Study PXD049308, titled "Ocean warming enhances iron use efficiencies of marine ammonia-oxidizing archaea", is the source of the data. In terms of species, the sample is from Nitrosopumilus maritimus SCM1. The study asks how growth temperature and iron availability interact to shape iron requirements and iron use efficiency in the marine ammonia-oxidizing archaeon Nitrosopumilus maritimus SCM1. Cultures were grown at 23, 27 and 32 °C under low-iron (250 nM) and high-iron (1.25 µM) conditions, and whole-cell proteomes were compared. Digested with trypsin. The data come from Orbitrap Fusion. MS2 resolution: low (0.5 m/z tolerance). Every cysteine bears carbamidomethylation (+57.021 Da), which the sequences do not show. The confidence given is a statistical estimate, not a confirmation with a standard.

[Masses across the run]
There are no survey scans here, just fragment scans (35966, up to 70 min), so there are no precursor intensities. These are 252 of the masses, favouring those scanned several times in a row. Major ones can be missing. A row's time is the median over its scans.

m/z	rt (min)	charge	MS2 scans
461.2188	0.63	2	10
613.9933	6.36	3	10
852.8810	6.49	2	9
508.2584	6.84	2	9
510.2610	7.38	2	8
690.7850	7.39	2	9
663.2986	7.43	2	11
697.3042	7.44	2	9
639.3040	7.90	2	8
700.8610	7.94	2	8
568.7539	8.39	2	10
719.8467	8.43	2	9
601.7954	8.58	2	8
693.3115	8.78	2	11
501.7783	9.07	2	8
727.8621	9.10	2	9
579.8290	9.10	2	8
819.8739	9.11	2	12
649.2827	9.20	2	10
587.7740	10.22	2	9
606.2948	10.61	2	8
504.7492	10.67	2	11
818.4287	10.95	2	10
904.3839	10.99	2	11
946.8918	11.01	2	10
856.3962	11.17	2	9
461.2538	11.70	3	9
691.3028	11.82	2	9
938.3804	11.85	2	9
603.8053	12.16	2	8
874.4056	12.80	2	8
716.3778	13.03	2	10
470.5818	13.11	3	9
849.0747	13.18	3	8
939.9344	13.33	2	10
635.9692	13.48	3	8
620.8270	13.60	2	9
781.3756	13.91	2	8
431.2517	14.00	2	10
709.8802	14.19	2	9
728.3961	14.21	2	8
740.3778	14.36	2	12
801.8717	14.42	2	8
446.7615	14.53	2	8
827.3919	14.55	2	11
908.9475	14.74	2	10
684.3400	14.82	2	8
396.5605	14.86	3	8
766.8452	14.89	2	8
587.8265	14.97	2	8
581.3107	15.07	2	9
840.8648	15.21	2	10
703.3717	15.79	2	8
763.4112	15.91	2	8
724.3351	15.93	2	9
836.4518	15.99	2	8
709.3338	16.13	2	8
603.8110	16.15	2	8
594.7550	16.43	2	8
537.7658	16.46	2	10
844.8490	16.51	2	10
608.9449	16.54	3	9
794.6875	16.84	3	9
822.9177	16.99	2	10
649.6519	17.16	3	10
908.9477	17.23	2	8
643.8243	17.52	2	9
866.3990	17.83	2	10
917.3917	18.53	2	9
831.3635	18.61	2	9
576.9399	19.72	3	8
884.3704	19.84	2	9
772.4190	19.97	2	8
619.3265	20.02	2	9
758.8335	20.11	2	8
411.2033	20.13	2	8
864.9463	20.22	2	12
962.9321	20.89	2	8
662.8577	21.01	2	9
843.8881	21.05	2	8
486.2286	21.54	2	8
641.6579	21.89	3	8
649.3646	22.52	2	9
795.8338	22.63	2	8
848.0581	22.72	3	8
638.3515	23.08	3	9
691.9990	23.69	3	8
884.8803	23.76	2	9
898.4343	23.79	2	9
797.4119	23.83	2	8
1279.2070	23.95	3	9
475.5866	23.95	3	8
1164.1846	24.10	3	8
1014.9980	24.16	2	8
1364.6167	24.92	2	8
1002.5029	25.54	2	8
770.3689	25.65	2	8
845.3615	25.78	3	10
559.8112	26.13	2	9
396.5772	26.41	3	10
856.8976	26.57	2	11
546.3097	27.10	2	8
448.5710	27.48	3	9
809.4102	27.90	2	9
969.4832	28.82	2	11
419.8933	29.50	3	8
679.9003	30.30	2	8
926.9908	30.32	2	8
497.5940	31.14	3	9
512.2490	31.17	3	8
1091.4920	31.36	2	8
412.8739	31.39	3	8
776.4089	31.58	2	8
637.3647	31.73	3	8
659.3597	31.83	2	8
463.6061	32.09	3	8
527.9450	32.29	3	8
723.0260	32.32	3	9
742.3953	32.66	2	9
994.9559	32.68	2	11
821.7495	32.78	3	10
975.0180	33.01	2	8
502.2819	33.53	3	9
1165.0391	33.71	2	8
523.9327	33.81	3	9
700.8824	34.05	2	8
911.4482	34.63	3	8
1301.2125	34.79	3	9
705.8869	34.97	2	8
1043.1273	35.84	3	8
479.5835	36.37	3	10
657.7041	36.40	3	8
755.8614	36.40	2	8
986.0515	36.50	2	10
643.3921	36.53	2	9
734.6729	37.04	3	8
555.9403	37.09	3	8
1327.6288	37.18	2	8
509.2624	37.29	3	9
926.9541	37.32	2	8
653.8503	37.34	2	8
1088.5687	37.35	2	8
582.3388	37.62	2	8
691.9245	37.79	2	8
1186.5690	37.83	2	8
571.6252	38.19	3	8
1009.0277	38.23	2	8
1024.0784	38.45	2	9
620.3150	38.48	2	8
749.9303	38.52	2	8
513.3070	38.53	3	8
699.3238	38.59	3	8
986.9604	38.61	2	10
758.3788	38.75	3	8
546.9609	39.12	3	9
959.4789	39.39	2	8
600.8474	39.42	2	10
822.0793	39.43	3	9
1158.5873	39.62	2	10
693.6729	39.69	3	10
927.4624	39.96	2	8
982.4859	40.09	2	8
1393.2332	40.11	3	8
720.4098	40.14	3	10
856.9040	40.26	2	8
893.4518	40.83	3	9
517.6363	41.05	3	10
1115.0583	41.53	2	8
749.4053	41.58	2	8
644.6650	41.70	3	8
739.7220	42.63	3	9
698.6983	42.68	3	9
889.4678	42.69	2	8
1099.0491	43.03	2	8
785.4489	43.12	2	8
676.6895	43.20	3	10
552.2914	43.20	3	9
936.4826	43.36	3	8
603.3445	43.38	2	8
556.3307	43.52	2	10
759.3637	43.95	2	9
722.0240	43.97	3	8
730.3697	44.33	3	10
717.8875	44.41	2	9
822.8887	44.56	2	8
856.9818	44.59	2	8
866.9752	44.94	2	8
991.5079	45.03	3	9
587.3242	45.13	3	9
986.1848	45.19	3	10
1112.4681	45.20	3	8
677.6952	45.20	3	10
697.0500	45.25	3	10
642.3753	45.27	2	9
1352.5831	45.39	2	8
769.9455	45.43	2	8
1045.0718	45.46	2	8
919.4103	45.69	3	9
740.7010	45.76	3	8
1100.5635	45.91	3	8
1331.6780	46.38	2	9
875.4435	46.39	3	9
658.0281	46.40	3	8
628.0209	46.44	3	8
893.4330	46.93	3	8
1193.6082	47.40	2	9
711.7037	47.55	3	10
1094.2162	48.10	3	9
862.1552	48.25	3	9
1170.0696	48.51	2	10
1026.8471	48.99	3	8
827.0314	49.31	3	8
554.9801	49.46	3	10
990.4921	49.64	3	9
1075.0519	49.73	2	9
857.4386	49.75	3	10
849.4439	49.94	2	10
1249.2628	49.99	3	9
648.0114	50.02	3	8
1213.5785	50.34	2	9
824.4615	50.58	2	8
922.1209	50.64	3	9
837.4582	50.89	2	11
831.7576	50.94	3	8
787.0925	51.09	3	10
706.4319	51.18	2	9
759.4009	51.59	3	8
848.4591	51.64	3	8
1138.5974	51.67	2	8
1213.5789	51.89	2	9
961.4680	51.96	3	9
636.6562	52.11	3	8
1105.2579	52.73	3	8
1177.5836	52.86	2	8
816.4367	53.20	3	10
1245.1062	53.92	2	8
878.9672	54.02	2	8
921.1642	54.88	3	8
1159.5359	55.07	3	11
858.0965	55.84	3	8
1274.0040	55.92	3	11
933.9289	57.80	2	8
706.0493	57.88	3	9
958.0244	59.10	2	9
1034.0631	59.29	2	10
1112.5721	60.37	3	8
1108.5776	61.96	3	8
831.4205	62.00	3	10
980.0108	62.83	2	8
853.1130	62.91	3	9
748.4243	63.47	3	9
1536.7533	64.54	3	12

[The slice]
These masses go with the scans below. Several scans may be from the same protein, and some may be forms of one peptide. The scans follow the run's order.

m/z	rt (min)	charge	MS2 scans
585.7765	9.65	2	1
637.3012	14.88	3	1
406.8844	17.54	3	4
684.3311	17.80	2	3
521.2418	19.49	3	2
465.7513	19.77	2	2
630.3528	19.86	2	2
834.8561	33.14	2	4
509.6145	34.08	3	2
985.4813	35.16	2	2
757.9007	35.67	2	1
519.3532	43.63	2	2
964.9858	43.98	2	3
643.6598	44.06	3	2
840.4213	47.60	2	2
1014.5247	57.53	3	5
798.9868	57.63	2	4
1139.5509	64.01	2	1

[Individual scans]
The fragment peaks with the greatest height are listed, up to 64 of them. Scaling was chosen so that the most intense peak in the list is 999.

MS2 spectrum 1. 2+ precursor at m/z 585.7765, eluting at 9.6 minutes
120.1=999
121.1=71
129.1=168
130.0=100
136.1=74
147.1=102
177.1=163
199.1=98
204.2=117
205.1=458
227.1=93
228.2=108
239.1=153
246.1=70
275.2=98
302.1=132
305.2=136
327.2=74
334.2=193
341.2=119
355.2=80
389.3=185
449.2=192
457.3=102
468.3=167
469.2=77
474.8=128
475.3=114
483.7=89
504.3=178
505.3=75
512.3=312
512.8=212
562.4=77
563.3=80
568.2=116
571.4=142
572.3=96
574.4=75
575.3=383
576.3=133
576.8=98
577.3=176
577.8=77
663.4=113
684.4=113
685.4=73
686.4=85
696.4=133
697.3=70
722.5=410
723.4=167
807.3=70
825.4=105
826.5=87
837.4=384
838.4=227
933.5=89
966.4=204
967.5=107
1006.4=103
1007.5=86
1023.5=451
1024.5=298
Assignments:
  147.1 y1+
  275.2 y2+
  389.3 y3+
  504.3 y4+
  575.3 y5+
  722.5 y6+
  837.4 y7+
  966.4 y8+
  483.7 y8++
  1023.5 y9+
  512.3 y9++
  205.1 b2+
  334.2 b3+
  449.2 b4+
  129.1 y1-H2O+
  177.1 a2+
  568.2 a5+
  1006.4 b9-H2O+ or y9-NH3+
  576.8 p-H2O++
  505.3 y4+ isotope
  576.3 y5+ isotope
  723.4 y6+ isotope
  838.4 y7+ isotope
  967.5 y8+ isotope
Hits: {"FGEDFADNKK": 0.99}

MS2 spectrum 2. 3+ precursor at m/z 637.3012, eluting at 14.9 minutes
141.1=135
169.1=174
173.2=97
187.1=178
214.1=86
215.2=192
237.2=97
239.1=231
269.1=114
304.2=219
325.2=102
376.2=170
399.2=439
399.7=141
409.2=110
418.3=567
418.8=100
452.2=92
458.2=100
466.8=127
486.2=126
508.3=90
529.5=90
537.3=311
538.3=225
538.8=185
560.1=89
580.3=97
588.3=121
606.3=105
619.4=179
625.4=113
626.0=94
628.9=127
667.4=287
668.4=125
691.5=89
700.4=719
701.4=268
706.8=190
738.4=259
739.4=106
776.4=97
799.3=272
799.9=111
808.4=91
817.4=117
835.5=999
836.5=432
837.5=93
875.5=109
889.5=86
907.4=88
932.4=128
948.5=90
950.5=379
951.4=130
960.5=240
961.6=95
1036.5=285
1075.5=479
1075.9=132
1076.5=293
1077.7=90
Assignments:
  452.2 y3+
  580.3 y4+
  667.4 y5+
  738.4 y6+
  835.5 y7+
  418.3 y7++
  950.5 y8+
  169.1 b2+
  325.2 b3+
  537.3 b5+
  700.4 b6+
  399.2 b7++
  960.5 b8+
  1075.5 b9+
  817.4 y7-H2O+
  141.1 a2+
  668.4 y5+ isotope
  701.4 b6+ isotope
  739.4 y6+ isotope
  836.5 y7+ isotope
  951.4 y8+ isotope
  961.6 b8+ isotope
Hits: {"PARPDYPYDPASQNYR": 0.90}

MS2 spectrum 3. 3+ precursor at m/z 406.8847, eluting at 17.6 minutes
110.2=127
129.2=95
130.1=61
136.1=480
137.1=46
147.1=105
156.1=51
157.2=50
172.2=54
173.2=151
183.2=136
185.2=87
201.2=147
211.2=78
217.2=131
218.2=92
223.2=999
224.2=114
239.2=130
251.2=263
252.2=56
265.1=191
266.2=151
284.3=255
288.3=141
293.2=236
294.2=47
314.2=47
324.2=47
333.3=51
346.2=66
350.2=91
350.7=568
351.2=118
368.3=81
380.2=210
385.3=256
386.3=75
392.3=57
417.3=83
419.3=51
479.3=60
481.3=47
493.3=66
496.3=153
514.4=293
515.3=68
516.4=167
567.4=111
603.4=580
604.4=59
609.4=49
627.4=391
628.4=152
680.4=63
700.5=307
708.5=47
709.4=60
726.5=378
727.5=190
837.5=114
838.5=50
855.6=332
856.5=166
Assignments:
  147.1 y1+
  284.3 y2+
  385.3 y3+
  514.4 y4+
  627.4 y5+
  314.2 y5++
  726.5 y6+
  855.6 y7+
  201.2 b2+
  493.3 b4+
  129.2 y1-H2O+
  368.3 y3-NH3+
  496.3 y4-H2O+
  609.4 y5-H2O+
  708.5 y6-H2O+
  709.4 y6-NH3+
  837.5 y7-H2O+
  419.3 y7-H2O++
  183.2 b2-H2O+
  346.2 b3-H2O+
  173.2 a2+
  110.2 H immonium
  136.1 Y immonium
  386.3 y3+ isotope
  515.3 y4+ isotope
  628.4 y5+ isotope
  727.5 y6+ isotope
  856.5 y7+ isotope
Hits: {"LSYEVLETHK": 0.99}

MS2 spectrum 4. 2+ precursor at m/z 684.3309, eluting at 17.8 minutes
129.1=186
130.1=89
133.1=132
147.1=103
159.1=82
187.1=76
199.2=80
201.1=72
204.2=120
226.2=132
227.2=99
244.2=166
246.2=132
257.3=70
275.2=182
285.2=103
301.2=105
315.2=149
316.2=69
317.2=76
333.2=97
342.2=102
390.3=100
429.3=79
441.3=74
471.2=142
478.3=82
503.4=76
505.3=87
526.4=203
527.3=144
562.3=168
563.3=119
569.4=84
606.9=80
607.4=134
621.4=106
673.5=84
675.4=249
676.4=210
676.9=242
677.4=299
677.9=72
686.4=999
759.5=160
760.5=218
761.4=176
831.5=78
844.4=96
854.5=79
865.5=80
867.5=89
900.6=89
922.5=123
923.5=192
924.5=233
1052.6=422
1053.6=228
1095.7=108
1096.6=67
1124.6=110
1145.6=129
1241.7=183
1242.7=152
Assignments:
  147.1 y1+
  759.5 y7+
  922.5 y8+
  246.2 b2+
  333.2 b3+
  129.1 y1-H2O+
  315.2 b3-H2O+
  429.3 b4-NH3+
  675.4 p-H2O++
Hits: {"MNSIYPVADETK": 0.90}

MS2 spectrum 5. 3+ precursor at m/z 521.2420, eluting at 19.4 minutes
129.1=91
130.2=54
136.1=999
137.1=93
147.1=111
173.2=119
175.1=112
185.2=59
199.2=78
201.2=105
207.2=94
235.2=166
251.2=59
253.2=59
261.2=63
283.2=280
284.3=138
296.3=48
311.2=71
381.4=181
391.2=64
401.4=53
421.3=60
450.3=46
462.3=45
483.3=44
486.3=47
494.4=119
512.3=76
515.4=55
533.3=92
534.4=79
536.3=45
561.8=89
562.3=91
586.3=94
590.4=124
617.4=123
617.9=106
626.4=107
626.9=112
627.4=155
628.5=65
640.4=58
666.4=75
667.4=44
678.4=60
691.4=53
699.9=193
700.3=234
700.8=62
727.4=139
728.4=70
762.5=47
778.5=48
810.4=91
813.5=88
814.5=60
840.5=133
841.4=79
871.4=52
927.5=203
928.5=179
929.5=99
Assignments:
  147.1 y1+
  284.3 y2+
  381.4 y3+
  494.4 y4+
  666.4 y6+
  813.5 y7+
  533.3 y9++
  561.8 y10++
  626.4 y11++
  311.2 b2+
  129.1 y1-H2O+
  283.2 a2+
  136.1 Y immonium
Hits: {"YFEGHDFGDLPHK": 0.99}

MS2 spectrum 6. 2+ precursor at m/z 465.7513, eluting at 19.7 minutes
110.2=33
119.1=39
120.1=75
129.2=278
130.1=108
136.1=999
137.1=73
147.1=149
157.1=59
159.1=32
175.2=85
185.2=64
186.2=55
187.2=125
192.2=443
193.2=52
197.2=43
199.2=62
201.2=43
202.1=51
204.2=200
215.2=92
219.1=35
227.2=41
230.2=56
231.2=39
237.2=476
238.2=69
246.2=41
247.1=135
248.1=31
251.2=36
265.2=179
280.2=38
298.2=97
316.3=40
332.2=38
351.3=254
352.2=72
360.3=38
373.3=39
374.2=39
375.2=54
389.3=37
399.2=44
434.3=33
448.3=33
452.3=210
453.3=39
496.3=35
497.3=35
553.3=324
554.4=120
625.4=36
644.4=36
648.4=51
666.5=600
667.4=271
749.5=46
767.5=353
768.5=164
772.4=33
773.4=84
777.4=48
Assignments:
  147.1 y1+
  204.2 y2+
  351.3 y3+
  452.3 y4+
  553.3 y5+
  666.5 y6+
  767.5 y7+
  265.2 b2+
  129.2 y1-H2O+
  187.2 y2-NH3+
  434.3 y4-H2O+
  648.4 y6-H2O+
  749.5 y7-H2O+
  247.1 b2-H2O+
  360.3 b3-H2O+
  237.2 a2+
  120.1 F immonium
  352.2 y3+ isotope
  453.3 y4+ isotope
  554.4 y5+ isotope
  667.4 y6+ isotope
  768.5 y7+ isotope
Hits: {"YTLTTFGK": 0.99}

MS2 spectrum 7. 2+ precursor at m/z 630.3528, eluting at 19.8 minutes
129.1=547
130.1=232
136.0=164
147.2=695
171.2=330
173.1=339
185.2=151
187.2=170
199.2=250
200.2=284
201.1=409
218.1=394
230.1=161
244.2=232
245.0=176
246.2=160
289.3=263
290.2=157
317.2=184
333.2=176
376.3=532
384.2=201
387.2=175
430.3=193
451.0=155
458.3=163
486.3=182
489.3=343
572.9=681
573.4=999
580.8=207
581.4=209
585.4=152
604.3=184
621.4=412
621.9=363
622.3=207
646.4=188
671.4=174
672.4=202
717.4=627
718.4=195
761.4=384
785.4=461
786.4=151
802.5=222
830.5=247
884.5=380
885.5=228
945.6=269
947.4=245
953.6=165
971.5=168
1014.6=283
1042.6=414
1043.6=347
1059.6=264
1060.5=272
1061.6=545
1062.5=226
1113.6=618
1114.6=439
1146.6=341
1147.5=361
Assignments:
  147.2 y1+
  218.1 y2+
  289.3 y3+
  376.3 y4+
  572.9 y11++
  387.2 b3+
  486.3 b4+
  585.4 b5+
  672.4 b6+
  785.4 b7+
  884.5 b8+
  971.5 b9+
  1042.6 b10+
  1113.6 b11+
  129.1 y1-H2O+
  200.2 y2-H2O+
  953.6 b9-H2O+
  244.2 a2+
  1014.6 a10+
  458.3 a4+ or y5-NH3+
  621.4 p-H2O++
  786.4 b7+ isotope
  885.5 b8+ isotope
  1043.6 b10+ isotope
  1114.6 b11+ isotope
Hits: {"DRDVVSLVSAAK": 0.99}

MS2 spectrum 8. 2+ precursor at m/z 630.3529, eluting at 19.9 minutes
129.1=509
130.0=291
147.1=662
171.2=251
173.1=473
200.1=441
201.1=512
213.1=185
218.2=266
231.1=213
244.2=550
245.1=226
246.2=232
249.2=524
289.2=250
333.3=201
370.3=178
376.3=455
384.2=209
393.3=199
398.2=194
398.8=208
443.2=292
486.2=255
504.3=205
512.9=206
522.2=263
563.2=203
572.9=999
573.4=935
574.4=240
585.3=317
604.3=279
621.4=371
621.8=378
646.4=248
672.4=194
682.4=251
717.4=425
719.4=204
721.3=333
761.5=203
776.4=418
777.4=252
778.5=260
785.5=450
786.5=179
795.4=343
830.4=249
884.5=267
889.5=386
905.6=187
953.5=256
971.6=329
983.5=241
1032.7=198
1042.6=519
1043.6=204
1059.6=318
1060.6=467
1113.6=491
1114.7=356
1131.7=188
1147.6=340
The same precursor as scan 7 and at about the same time. Shared peaks include that scan's b9+, b10+, b11+, y1+, y2+, y3+, y4+ and y11++.
Assignments:
  147.1 y1+
  218.2 y2+
  289.2 y3+
  376.3 y4+
  572.9 y11++
  486.2 b4+
  585.3 b5+
  672.4 b6+
  785.5 b7+
  393.3 b7++
  884.5 b8+
  971.6 b9+
  1042.6 b10+
  1113.6 b11+
  129.1 y1-H2O+
  200.1 y2-H2O+
  370.3 b3-NH3+
  953.5 b9-H2O+
  244.2 a2+
  621.4 p-H2O++
  786.5 b7+ isotope
  1043.6 b10+ isotope
  1114.7 b11+ isotope
Hits: {"DRDVVSLVSAAK": 0.95}

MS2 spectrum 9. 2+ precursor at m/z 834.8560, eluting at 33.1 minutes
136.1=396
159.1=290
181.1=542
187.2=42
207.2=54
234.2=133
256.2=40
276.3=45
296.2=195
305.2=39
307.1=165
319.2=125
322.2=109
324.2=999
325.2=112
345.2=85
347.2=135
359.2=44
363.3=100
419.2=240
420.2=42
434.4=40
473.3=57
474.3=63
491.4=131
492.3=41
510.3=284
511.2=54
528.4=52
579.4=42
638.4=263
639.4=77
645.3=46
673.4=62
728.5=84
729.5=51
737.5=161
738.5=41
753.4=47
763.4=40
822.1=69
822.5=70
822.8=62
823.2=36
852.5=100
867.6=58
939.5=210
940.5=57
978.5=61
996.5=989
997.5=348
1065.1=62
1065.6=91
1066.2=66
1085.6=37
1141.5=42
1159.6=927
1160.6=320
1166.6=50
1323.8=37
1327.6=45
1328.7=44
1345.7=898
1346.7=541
Assignments:
  234.2 y2+
  363.3 y3+
  491.4 y4+
  638.4 y5+
  737.5 y6+
  852.5 y7+
  939.5 y8+
  996.5 y9+
  1159.6 y10+
  1345.7 y11+
  753.4 y12++
  324.2 b2+
  510.3 b3+
  345.2 y3-H2O+
  473.3 y4-H2O+
  474.3 y4-NH3+
  978.5 y9-H2O+
  1141.5 y10-H2O+
  1327.6 y11-H2O+
  307.1 b2-NH3+
  296.2 a2+
  645.3 a4+
  159.1 W immonium
  511.2 b3+ isotope
  639.4 y5+ isotope
  738.5 y6+ isotope
  940.5 y8+ isotope
  997.5 y9+ isotope
  1160.6 y10+ isotope
  1346.7 y11+ isotope
Hits: {"YCWYGSDVFQESK": 0.99}

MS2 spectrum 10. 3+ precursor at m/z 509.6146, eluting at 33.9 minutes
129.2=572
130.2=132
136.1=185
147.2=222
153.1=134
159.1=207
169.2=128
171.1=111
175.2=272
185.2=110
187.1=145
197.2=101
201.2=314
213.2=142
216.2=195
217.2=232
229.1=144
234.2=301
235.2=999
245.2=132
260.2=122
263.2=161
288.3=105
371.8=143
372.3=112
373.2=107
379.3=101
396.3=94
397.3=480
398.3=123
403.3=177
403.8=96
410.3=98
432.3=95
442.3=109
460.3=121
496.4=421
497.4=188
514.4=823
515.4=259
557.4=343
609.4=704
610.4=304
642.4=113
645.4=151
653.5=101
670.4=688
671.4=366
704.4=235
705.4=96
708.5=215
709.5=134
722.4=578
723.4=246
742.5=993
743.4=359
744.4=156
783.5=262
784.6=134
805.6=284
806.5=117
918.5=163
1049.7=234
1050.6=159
Assignments:
  147.2 y1+
  234.2 y2+
  397.3 y3+
  496.4 y4+
  609.4 y5+
  708.5 y6+
  805.6 y7+
  403.3 y7++
  1049.7 y9+
  263.2 b2+
  288.3 b5++
  722.4 b6+
  410.3 b7++
  918.5 b8+
  129.2 y1-H2O+
  216.2 y2-H2O+
  217.2 y2-NH3+
  245.2 b2-H2O+
  704.4 b6-H2O+
  235.2 a2+
  136.1 Y immonium
  398.3 y3+ isotope
  497.4 y4+ isotope
  610.4 y5+ isotope
  705.4 b6-H2O+ isotope
  723.4 b6+ isotope
  806.5 y7+ isotope
  1050.6 y9+ isotope
Hits: {"DFSKPFPVLVYSK": 0.99}

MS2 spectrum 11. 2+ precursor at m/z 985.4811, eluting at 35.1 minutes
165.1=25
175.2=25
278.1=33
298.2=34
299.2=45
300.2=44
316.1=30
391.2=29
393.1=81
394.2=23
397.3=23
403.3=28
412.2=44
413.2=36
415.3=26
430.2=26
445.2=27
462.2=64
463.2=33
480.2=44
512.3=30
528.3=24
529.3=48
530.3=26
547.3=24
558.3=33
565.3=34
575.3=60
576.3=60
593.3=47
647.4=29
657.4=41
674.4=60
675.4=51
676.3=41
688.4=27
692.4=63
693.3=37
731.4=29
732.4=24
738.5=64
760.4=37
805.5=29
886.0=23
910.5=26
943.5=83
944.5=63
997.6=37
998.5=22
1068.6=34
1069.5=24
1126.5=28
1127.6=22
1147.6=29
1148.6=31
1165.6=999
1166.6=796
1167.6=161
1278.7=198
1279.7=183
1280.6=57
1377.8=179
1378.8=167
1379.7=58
Assignments:
  175.2 y1+
  738.5 y6+
  910.5 y8+
  997.6 y9+
  1068.6 y10+
  1165.6 y11+
  1278.7 y12+
  1377.8 y13+
  278.1 b2+
  393.1 b3+
  480.2 b4+
  593.3 b5+
  692.4 b6+
  805.5 b7+
  1147.6 y11-H2O+
  1148.6 y11-NH3+
  462.2 b4-H2O+
  575.3 b5-H2O+
  576.3 b5-NH3+
  674.4 b6-H2O+
  565.3 a5+
  394.2 b3+ isotope
  693.3 b6+ isotope
  998.5 y9+ isotope
  1069.5 y10+ isotope
  1166.6 y11+ isotope
  1279.7 y12+ isotope
  1378.8 y13+ isotope
Hits: {"YNDSIVIPASGDSEFSLR": 0.99}

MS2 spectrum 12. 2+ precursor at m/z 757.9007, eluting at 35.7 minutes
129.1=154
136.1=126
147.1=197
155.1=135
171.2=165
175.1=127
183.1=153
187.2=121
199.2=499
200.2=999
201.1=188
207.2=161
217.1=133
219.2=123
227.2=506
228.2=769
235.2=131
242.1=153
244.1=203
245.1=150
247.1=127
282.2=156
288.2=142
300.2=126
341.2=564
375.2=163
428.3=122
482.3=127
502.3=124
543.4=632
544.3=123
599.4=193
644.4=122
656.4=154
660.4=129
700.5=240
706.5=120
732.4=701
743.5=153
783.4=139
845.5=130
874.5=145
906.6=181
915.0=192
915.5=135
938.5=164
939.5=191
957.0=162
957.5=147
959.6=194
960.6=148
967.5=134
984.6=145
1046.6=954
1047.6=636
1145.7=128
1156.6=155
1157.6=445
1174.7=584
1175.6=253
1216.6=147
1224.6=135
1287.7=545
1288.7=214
Assignments:
  147.1 y1+
  543.4 y5+
  656.4 y6+
  743.5 y7+
  874.5 y8+
  1046.6 y10+
  1174.7 y11+
  1287.7 y12+
  644.4 y12++
  228.2 b2+
  341.2 b3+
  129.1 y1-H2O+
  242.1 y2-H2O+
  428.3 y4-H2O+
  1156.6 y11-H2O+
  1157.6 y11-NH3+
  200.2 a2+
  544.3 y5+ isotope
  1047.6 y10+ isotope
  1175.6 y11+ isotope
  1288.7 y12+ isotope
Hits: {"NLLQGDMSLPEGLK": 0.99}

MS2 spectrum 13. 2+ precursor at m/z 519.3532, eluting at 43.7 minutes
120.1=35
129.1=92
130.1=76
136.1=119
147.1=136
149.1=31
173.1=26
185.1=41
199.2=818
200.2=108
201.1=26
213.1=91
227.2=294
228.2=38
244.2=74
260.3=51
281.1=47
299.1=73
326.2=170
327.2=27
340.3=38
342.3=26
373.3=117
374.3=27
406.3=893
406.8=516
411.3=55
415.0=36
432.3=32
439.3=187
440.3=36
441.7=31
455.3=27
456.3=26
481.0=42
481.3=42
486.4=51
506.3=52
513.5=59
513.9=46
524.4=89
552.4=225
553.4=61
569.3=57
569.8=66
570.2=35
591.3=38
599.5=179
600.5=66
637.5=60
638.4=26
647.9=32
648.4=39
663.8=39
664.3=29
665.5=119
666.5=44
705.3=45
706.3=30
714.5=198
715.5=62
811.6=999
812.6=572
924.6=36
Assignments:
  147.1 y1+
  260.3 y2+
  373.3 y3+
  486.4 y4+
  599.5 y5+
  714.5 y6+
  811.6 y7+
  406.3 y7++
  924.6 y8+
  227.2 b2+
  439.3 b4+
  552.4 b5+
  665.5 b6+
  129.1 y1-H2O+
  199.2 a2+
  411.3 a4+
  524.4 a5+
  637.5 a6+
  374.3 y3+ isotope
  440.3 b4+ isotope
  553.4 b5+ isotope
  600.5 y5+ isotope
  666.5 b6+ isotope
  715.5 y6+ isotope
  812.6 y7+ isotope
Hits: {"ILPDLILLK": 0.99}

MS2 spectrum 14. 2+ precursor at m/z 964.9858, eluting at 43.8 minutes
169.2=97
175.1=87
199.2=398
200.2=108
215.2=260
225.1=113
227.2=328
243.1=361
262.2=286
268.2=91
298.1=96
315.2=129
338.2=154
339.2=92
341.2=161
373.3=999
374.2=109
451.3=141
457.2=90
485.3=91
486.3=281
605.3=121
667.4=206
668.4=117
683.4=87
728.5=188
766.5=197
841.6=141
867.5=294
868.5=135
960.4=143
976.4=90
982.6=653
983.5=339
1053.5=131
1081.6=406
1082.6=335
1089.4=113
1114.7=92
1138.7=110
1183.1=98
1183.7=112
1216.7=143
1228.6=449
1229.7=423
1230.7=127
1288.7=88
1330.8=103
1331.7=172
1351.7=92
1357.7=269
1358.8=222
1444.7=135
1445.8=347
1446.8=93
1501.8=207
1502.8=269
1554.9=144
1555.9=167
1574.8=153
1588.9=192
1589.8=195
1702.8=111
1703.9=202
Assignments:
  175.1 y1+
  338.2 y2+
  451.3 y3+
  667.4 y5+
  766.5 y6+
  867.5 y7+
  982.6 y8+
  1081.6 y9+
  1228.6 y10+
  1357.7 y11+
  1444.7 y12+
  1501.8 y13+
  1588.9 y14+
  1702.8 y15+
  227.2 b2+
  341.2 b3+
  485.3 b5+
  683.4 b7-H2O+
  1574.8 b15-NH3+
  199.2 a2+
  668.4 y5+ isotope
  868.5 y7+ isotope
  983.5 y8+ isotope
  1082.6 y9+ isotope
  1229.7 y10+ isotope
  1358.8 y11+ isotope
  1589.8 y14+ isotope
Hits: {"LINSGSEFVDTVTDLYR": 0.99}

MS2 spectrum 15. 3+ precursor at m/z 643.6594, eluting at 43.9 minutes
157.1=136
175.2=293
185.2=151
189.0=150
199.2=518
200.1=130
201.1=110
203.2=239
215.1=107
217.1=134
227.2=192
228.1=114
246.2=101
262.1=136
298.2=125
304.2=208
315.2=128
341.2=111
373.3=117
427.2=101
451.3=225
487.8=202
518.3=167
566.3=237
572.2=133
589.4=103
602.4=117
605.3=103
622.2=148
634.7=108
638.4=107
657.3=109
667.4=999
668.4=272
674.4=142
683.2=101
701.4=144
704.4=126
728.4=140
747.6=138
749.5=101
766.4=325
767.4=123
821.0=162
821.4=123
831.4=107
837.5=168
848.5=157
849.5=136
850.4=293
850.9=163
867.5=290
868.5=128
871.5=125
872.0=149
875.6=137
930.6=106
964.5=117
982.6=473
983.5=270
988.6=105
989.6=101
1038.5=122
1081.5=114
Same neutral mass as scan 14, at another charge and at about the same time. The peaks in common include that scan's b3+, y1+, y3+, y5+, y6+, y7+, y8+ and y9+.
Assignments:
  175.2 y1+
  451.3 y3+
  566.3 y4+
  667.4 y5+
  766.4 y6+
  867.5 y7+
  982.6 y8+
  1081.5 y9+
  227.2 b2+
  341.2 b3+
  701.4 b7+
  848.5 b8+
  157.1 y1-H2O+
  199.2 a2+
  668.4 y5+ isotope
  767.4 y6+ isotope
  868.5 y7+ isotope
  983.5 y8+ isotope
Hits: {"LINSGSEFVDTVTDLYR": 0.99}

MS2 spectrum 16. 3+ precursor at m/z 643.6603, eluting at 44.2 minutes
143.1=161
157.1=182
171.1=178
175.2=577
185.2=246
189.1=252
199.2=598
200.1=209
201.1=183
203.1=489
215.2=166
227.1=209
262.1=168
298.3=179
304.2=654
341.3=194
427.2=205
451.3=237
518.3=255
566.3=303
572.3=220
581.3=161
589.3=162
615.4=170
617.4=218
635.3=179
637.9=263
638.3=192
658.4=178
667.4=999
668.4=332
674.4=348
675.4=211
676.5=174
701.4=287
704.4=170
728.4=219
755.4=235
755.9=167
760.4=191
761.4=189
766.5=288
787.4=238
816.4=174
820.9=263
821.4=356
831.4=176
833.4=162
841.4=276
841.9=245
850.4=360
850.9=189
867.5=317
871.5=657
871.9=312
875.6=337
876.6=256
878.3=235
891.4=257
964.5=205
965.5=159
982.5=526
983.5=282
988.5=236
The same neutral mass as scan 14, at another charge and at about the same time. Recurring here: that scan's b2+, b3+, y1+, y3+, y5+, y6+, y7+ and y8+.
Assignments:
  175.2 y1+
  451.3 y3+
  566.3 y4+
  667.4 y5+
  766.5 y6+
  867.5 y7+
  982.5 y8+
  227.1 b2+
  341.3 b3+
  572.3 b6+
  701.4 b7+
  157.1 y1-H2O+
  199.2 a2+
  637.9 p-H2O+++
  668.4 y5+ isotope
  983.5 y8+ isotope
Hits: {"LINSGSEFVDTVTDLYR": 0.99}

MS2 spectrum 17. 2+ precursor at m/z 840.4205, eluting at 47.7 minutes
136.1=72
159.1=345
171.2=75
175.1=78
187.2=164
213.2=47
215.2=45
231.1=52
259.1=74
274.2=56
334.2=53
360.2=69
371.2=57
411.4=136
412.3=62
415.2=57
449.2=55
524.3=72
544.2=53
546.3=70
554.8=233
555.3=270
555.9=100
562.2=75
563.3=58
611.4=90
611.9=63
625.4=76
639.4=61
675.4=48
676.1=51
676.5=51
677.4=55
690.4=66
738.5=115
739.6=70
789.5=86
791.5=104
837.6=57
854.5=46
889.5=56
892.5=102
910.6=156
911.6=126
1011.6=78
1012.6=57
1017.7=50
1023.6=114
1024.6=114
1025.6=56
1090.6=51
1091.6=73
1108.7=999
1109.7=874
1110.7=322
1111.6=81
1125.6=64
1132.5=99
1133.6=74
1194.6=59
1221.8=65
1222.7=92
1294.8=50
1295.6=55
Assignments:
  175.1 y1+
  676.5 y5+
  789.5 y6+
  1017.7 y8+
  1132.5 y9+
  171.2 b2+
  334.2 b3+
  449.2 b4+
  136.1 Y immonium
  1133.6 y9+ isotope
Hits: {"LGYDVDEVIMELQR": 0.90}

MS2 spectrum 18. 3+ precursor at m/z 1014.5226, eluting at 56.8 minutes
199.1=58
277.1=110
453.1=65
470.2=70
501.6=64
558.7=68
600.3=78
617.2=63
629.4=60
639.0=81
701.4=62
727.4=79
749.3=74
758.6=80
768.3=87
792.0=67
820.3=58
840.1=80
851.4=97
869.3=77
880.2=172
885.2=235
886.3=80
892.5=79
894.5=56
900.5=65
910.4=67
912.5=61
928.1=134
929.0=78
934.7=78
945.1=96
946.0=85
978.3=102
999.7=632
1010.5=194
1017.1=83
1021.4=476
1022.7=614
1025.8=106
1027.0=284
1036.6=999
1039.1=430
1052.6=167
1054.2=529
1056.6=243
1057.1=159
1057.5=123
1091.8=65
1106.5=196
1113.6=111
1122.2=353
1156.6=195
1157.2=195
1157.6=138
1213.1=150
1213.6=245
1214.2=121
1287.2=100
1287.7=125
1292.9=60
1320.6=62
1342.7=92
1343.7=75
Assignments:
  892.5 y10+
  1106.5 y12+
  1342.7 y14+
  820.3 y17++
  1021.4 y21++
  1056.6 y22++
  1156.6 y24++
  1213.6 y25++
  470.2 b5+
  617.2 b6+
  1287.7 b13+
  453.1 b5-NH3+
  600.3 b6-NH3+
  1343.7 y14+ isotope
Hits: {"GLGNQFLSIAAQSDALLHVVDASGGIDSTGK": 0.90}

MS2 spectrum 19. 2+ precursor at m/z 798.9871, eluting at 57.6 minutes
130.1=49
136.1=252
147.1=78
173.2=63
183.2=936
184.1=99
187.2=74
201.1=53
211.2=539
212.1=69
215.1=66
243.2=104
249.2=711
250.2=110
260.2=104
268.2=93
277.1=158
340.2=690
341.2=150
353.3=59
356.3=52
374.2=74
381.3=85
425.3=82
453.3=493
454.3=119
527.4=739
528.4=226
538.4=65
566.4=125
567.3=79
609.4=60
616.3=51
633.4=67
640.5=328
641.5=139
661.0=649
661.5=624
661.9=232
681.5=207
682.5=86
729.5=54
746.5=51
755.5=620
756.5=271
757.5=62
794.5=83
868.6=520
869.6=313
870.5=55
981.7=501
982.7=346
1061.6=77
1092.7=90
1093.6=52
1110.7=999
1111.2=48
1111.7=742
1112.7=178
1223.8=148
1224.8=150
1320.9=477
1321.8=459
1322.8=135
Assignments:
  147.1 y1+
  260.2 y2+
  527.4 y5+
  640.5 y6+
  755.5 y7+
  868.6 y8+
  981.7 y9+
  1110.7 y10+
  1223.8 y11+
  1320.9 y12+
  661.0 y12++
  277.1 b2+
  374.2 b3+
  616.3 b5+
  729.5 b6+
  1224.8 b11+
  130.1 y1-NH3+
  243.2 y2-NH3+
  1092.7 y10-H2O+
  249.2 a2+
  528.4 y5+ isotope
  641.5 y6+ isotope
  756.5 y7+ isotope
  869.6 y8+ isotope
  982.7 y9+ isotope
  1321.8 y12+ isotope
Hits: {"YIPIELIDLPGLIK": 0.99}

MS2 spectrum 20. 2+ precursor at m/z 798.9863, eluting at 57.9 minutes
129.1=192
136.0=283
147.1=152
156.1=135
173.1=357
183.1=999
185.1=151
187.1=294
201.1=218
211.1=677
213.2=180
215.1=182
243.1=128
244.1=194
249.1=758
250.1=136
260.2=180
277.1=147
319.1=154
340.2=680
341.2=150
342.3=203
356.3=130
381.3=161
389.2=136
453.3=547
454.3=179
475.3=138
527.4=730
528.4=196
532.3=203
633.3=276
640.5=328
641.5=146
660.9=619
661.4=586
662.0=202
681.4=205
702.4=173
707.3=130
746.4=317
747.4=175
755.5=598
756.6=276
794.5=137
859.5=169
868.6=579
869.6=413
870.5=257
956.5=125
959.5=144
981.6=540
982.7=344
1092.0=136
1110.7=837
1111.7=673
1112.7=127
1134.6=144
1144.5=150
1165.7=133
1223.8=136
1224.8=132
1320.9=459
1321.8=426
The same precursor as scan 19 and at about the same time. Recurring here: scan 19's y6+, y7+, y8+, y9+, y10+, y11+, y12+ and y12++.
Assignments:
  147.1 y1+
  260.2 y2+
  527.4 y5+
  640.5 y6+
  755.5 y7+
  868.6 y8+
  981.6 y9+
  1110.7 y10+
  1223.8 y11+
  1320.9 y12+
  660.9 y12++
  277.1 b2+
  129.1 y1-H2O+
  249.1 a2+
  356.3 y3-NH3+ or b3-H2O+
  528.4 y5+ isotope
  641.5 y6+ isotope
  756.6 y7+ isotope
  869.6 y8+ isotope
  982.7 y9+ isotope
  1111.7 y10+ isotope
  1321.8 y12+ isotope
Hits: {"YIPIELIDLPGLIK": 0.99}

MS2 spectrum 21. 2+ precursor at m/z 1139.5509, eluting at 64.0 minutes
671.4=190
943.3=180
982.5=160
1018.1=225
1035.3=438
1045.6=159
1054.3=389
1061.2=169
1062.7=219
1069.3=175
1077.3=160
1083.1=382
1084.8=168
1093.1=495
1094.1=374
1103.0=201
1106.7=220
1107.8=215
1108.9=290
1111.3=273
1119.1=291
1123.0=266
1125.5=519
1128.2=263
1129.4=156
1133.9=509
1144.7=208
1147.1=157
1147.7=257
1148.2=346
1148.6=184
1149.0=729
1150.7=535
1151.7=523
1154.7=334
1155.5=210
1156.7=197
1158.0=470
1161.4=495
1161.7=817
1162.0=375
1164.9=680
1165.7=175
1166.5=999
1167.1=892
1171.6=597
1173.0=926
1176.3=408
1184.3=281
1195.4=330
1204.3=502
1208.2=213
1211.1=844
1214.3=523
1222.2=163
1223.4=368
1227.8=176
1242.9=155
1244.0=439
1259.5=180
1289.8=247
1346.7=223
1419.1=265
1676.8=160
Assignments:
  671.4 y6+
  1676.8 y15+
Hits: {"MEDLIDEAADYVLELASPQR": 0.60}

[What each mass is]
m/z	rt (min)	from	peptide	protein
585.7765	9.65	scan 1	FGEDFADNKK	rps17e
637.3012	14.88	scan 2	PARPDYPYDPASQNYR	-
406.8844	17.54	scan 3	LSYEVLETHK	rps17e
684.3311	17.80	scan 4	MNSIYPVADETK	OBG-type G domain-containing protein (A9A3E4)
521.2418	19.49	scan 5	YFEGHDFGDLPHK	Transcriptional regulator, ArsR family (A9A2K9)
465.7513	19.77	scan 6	YTLTTFGK	Transcriptional regulator, ArsR family (A9A2K9)
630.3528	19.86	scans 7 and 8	DRDVVSLVSAAK	OBG-type G domain-containing protein (A9A3E4)
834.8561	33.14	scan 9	YCWYGSDVFQESK	Transcriptional regulator, ArsR family (A9A2K9)
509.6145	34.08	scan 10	DFSKPFPVLVYSK	L-threonylcarbamoyladenylate synthase (A9A3R1)
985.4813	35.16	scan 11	YNDSIVIPASGDSEFSLR	OBG-type G domain-containing protein (A9A3E4)
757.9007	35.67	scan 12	NLLQGDMSLPEGLK	Uncharacterized protein (A9A3N6)
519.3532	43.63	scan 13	ILPDLILLK	OBG-type G domain-containing protein (A9A3E4)
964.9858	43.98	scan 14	LINSGSEFVDTVTDLYR	OBG-type G domain-containing protein (A9A3E4)
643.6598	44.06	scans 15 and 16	LINSGSEFVDTVTDLYR	OBG-type G domain-containing protein (A9A3E4)
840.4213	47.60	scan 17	LGYDVDEVIMELQR	Uncharacterized protein (A9A3N6)
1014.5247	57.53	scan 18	GLGNQFLSIAAQSDALLHVVDASGGIDSTGK	OBG-type G domain-containing protein (A9A3E4)
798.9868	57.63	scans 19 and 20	YIPIELIDLPGLIK	OBG-type G domain-containing protein (A9A3E4)
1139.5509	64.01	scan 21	MEDLIDEAADYVLELASPQR (uncertain)	Transcriptional regulator, ArsR family (A9A2K9), if the peptide is right

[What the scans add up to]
- Scans 1 and 3: 2 peptides of Small ribosomal subunit protein eS17 (rps17e, A9A3R4). These scans cover residues 7-16 and 19-28 of its 129 residues.
- Scans 4, 7, 8, 11, 13, 14, 15, 16, 18, 19 and 20: 7 peptides of OBG-type G domain-containing protein (Nmar_0980, A9A3E4). These scans cover residues 72-85, 92-122, 160-176, 244-261, 324-335, 343-351 and 391-402 of its 403 residues.
- Scans 5, 6 and 9: 3 peptides of Transcriptional regulator, ArsR family (Nmar_1352, A9A2K9). These scans cover residues 69-76, 94-106 and 251-263 of its 266 residues. Scan 21 may belong here too.
- Scans 12 and 17: 2 peptides of Uncharacterized protein (Nmar_1402, A9A3N6). These scans cover residues 60-87 of its 94 residues.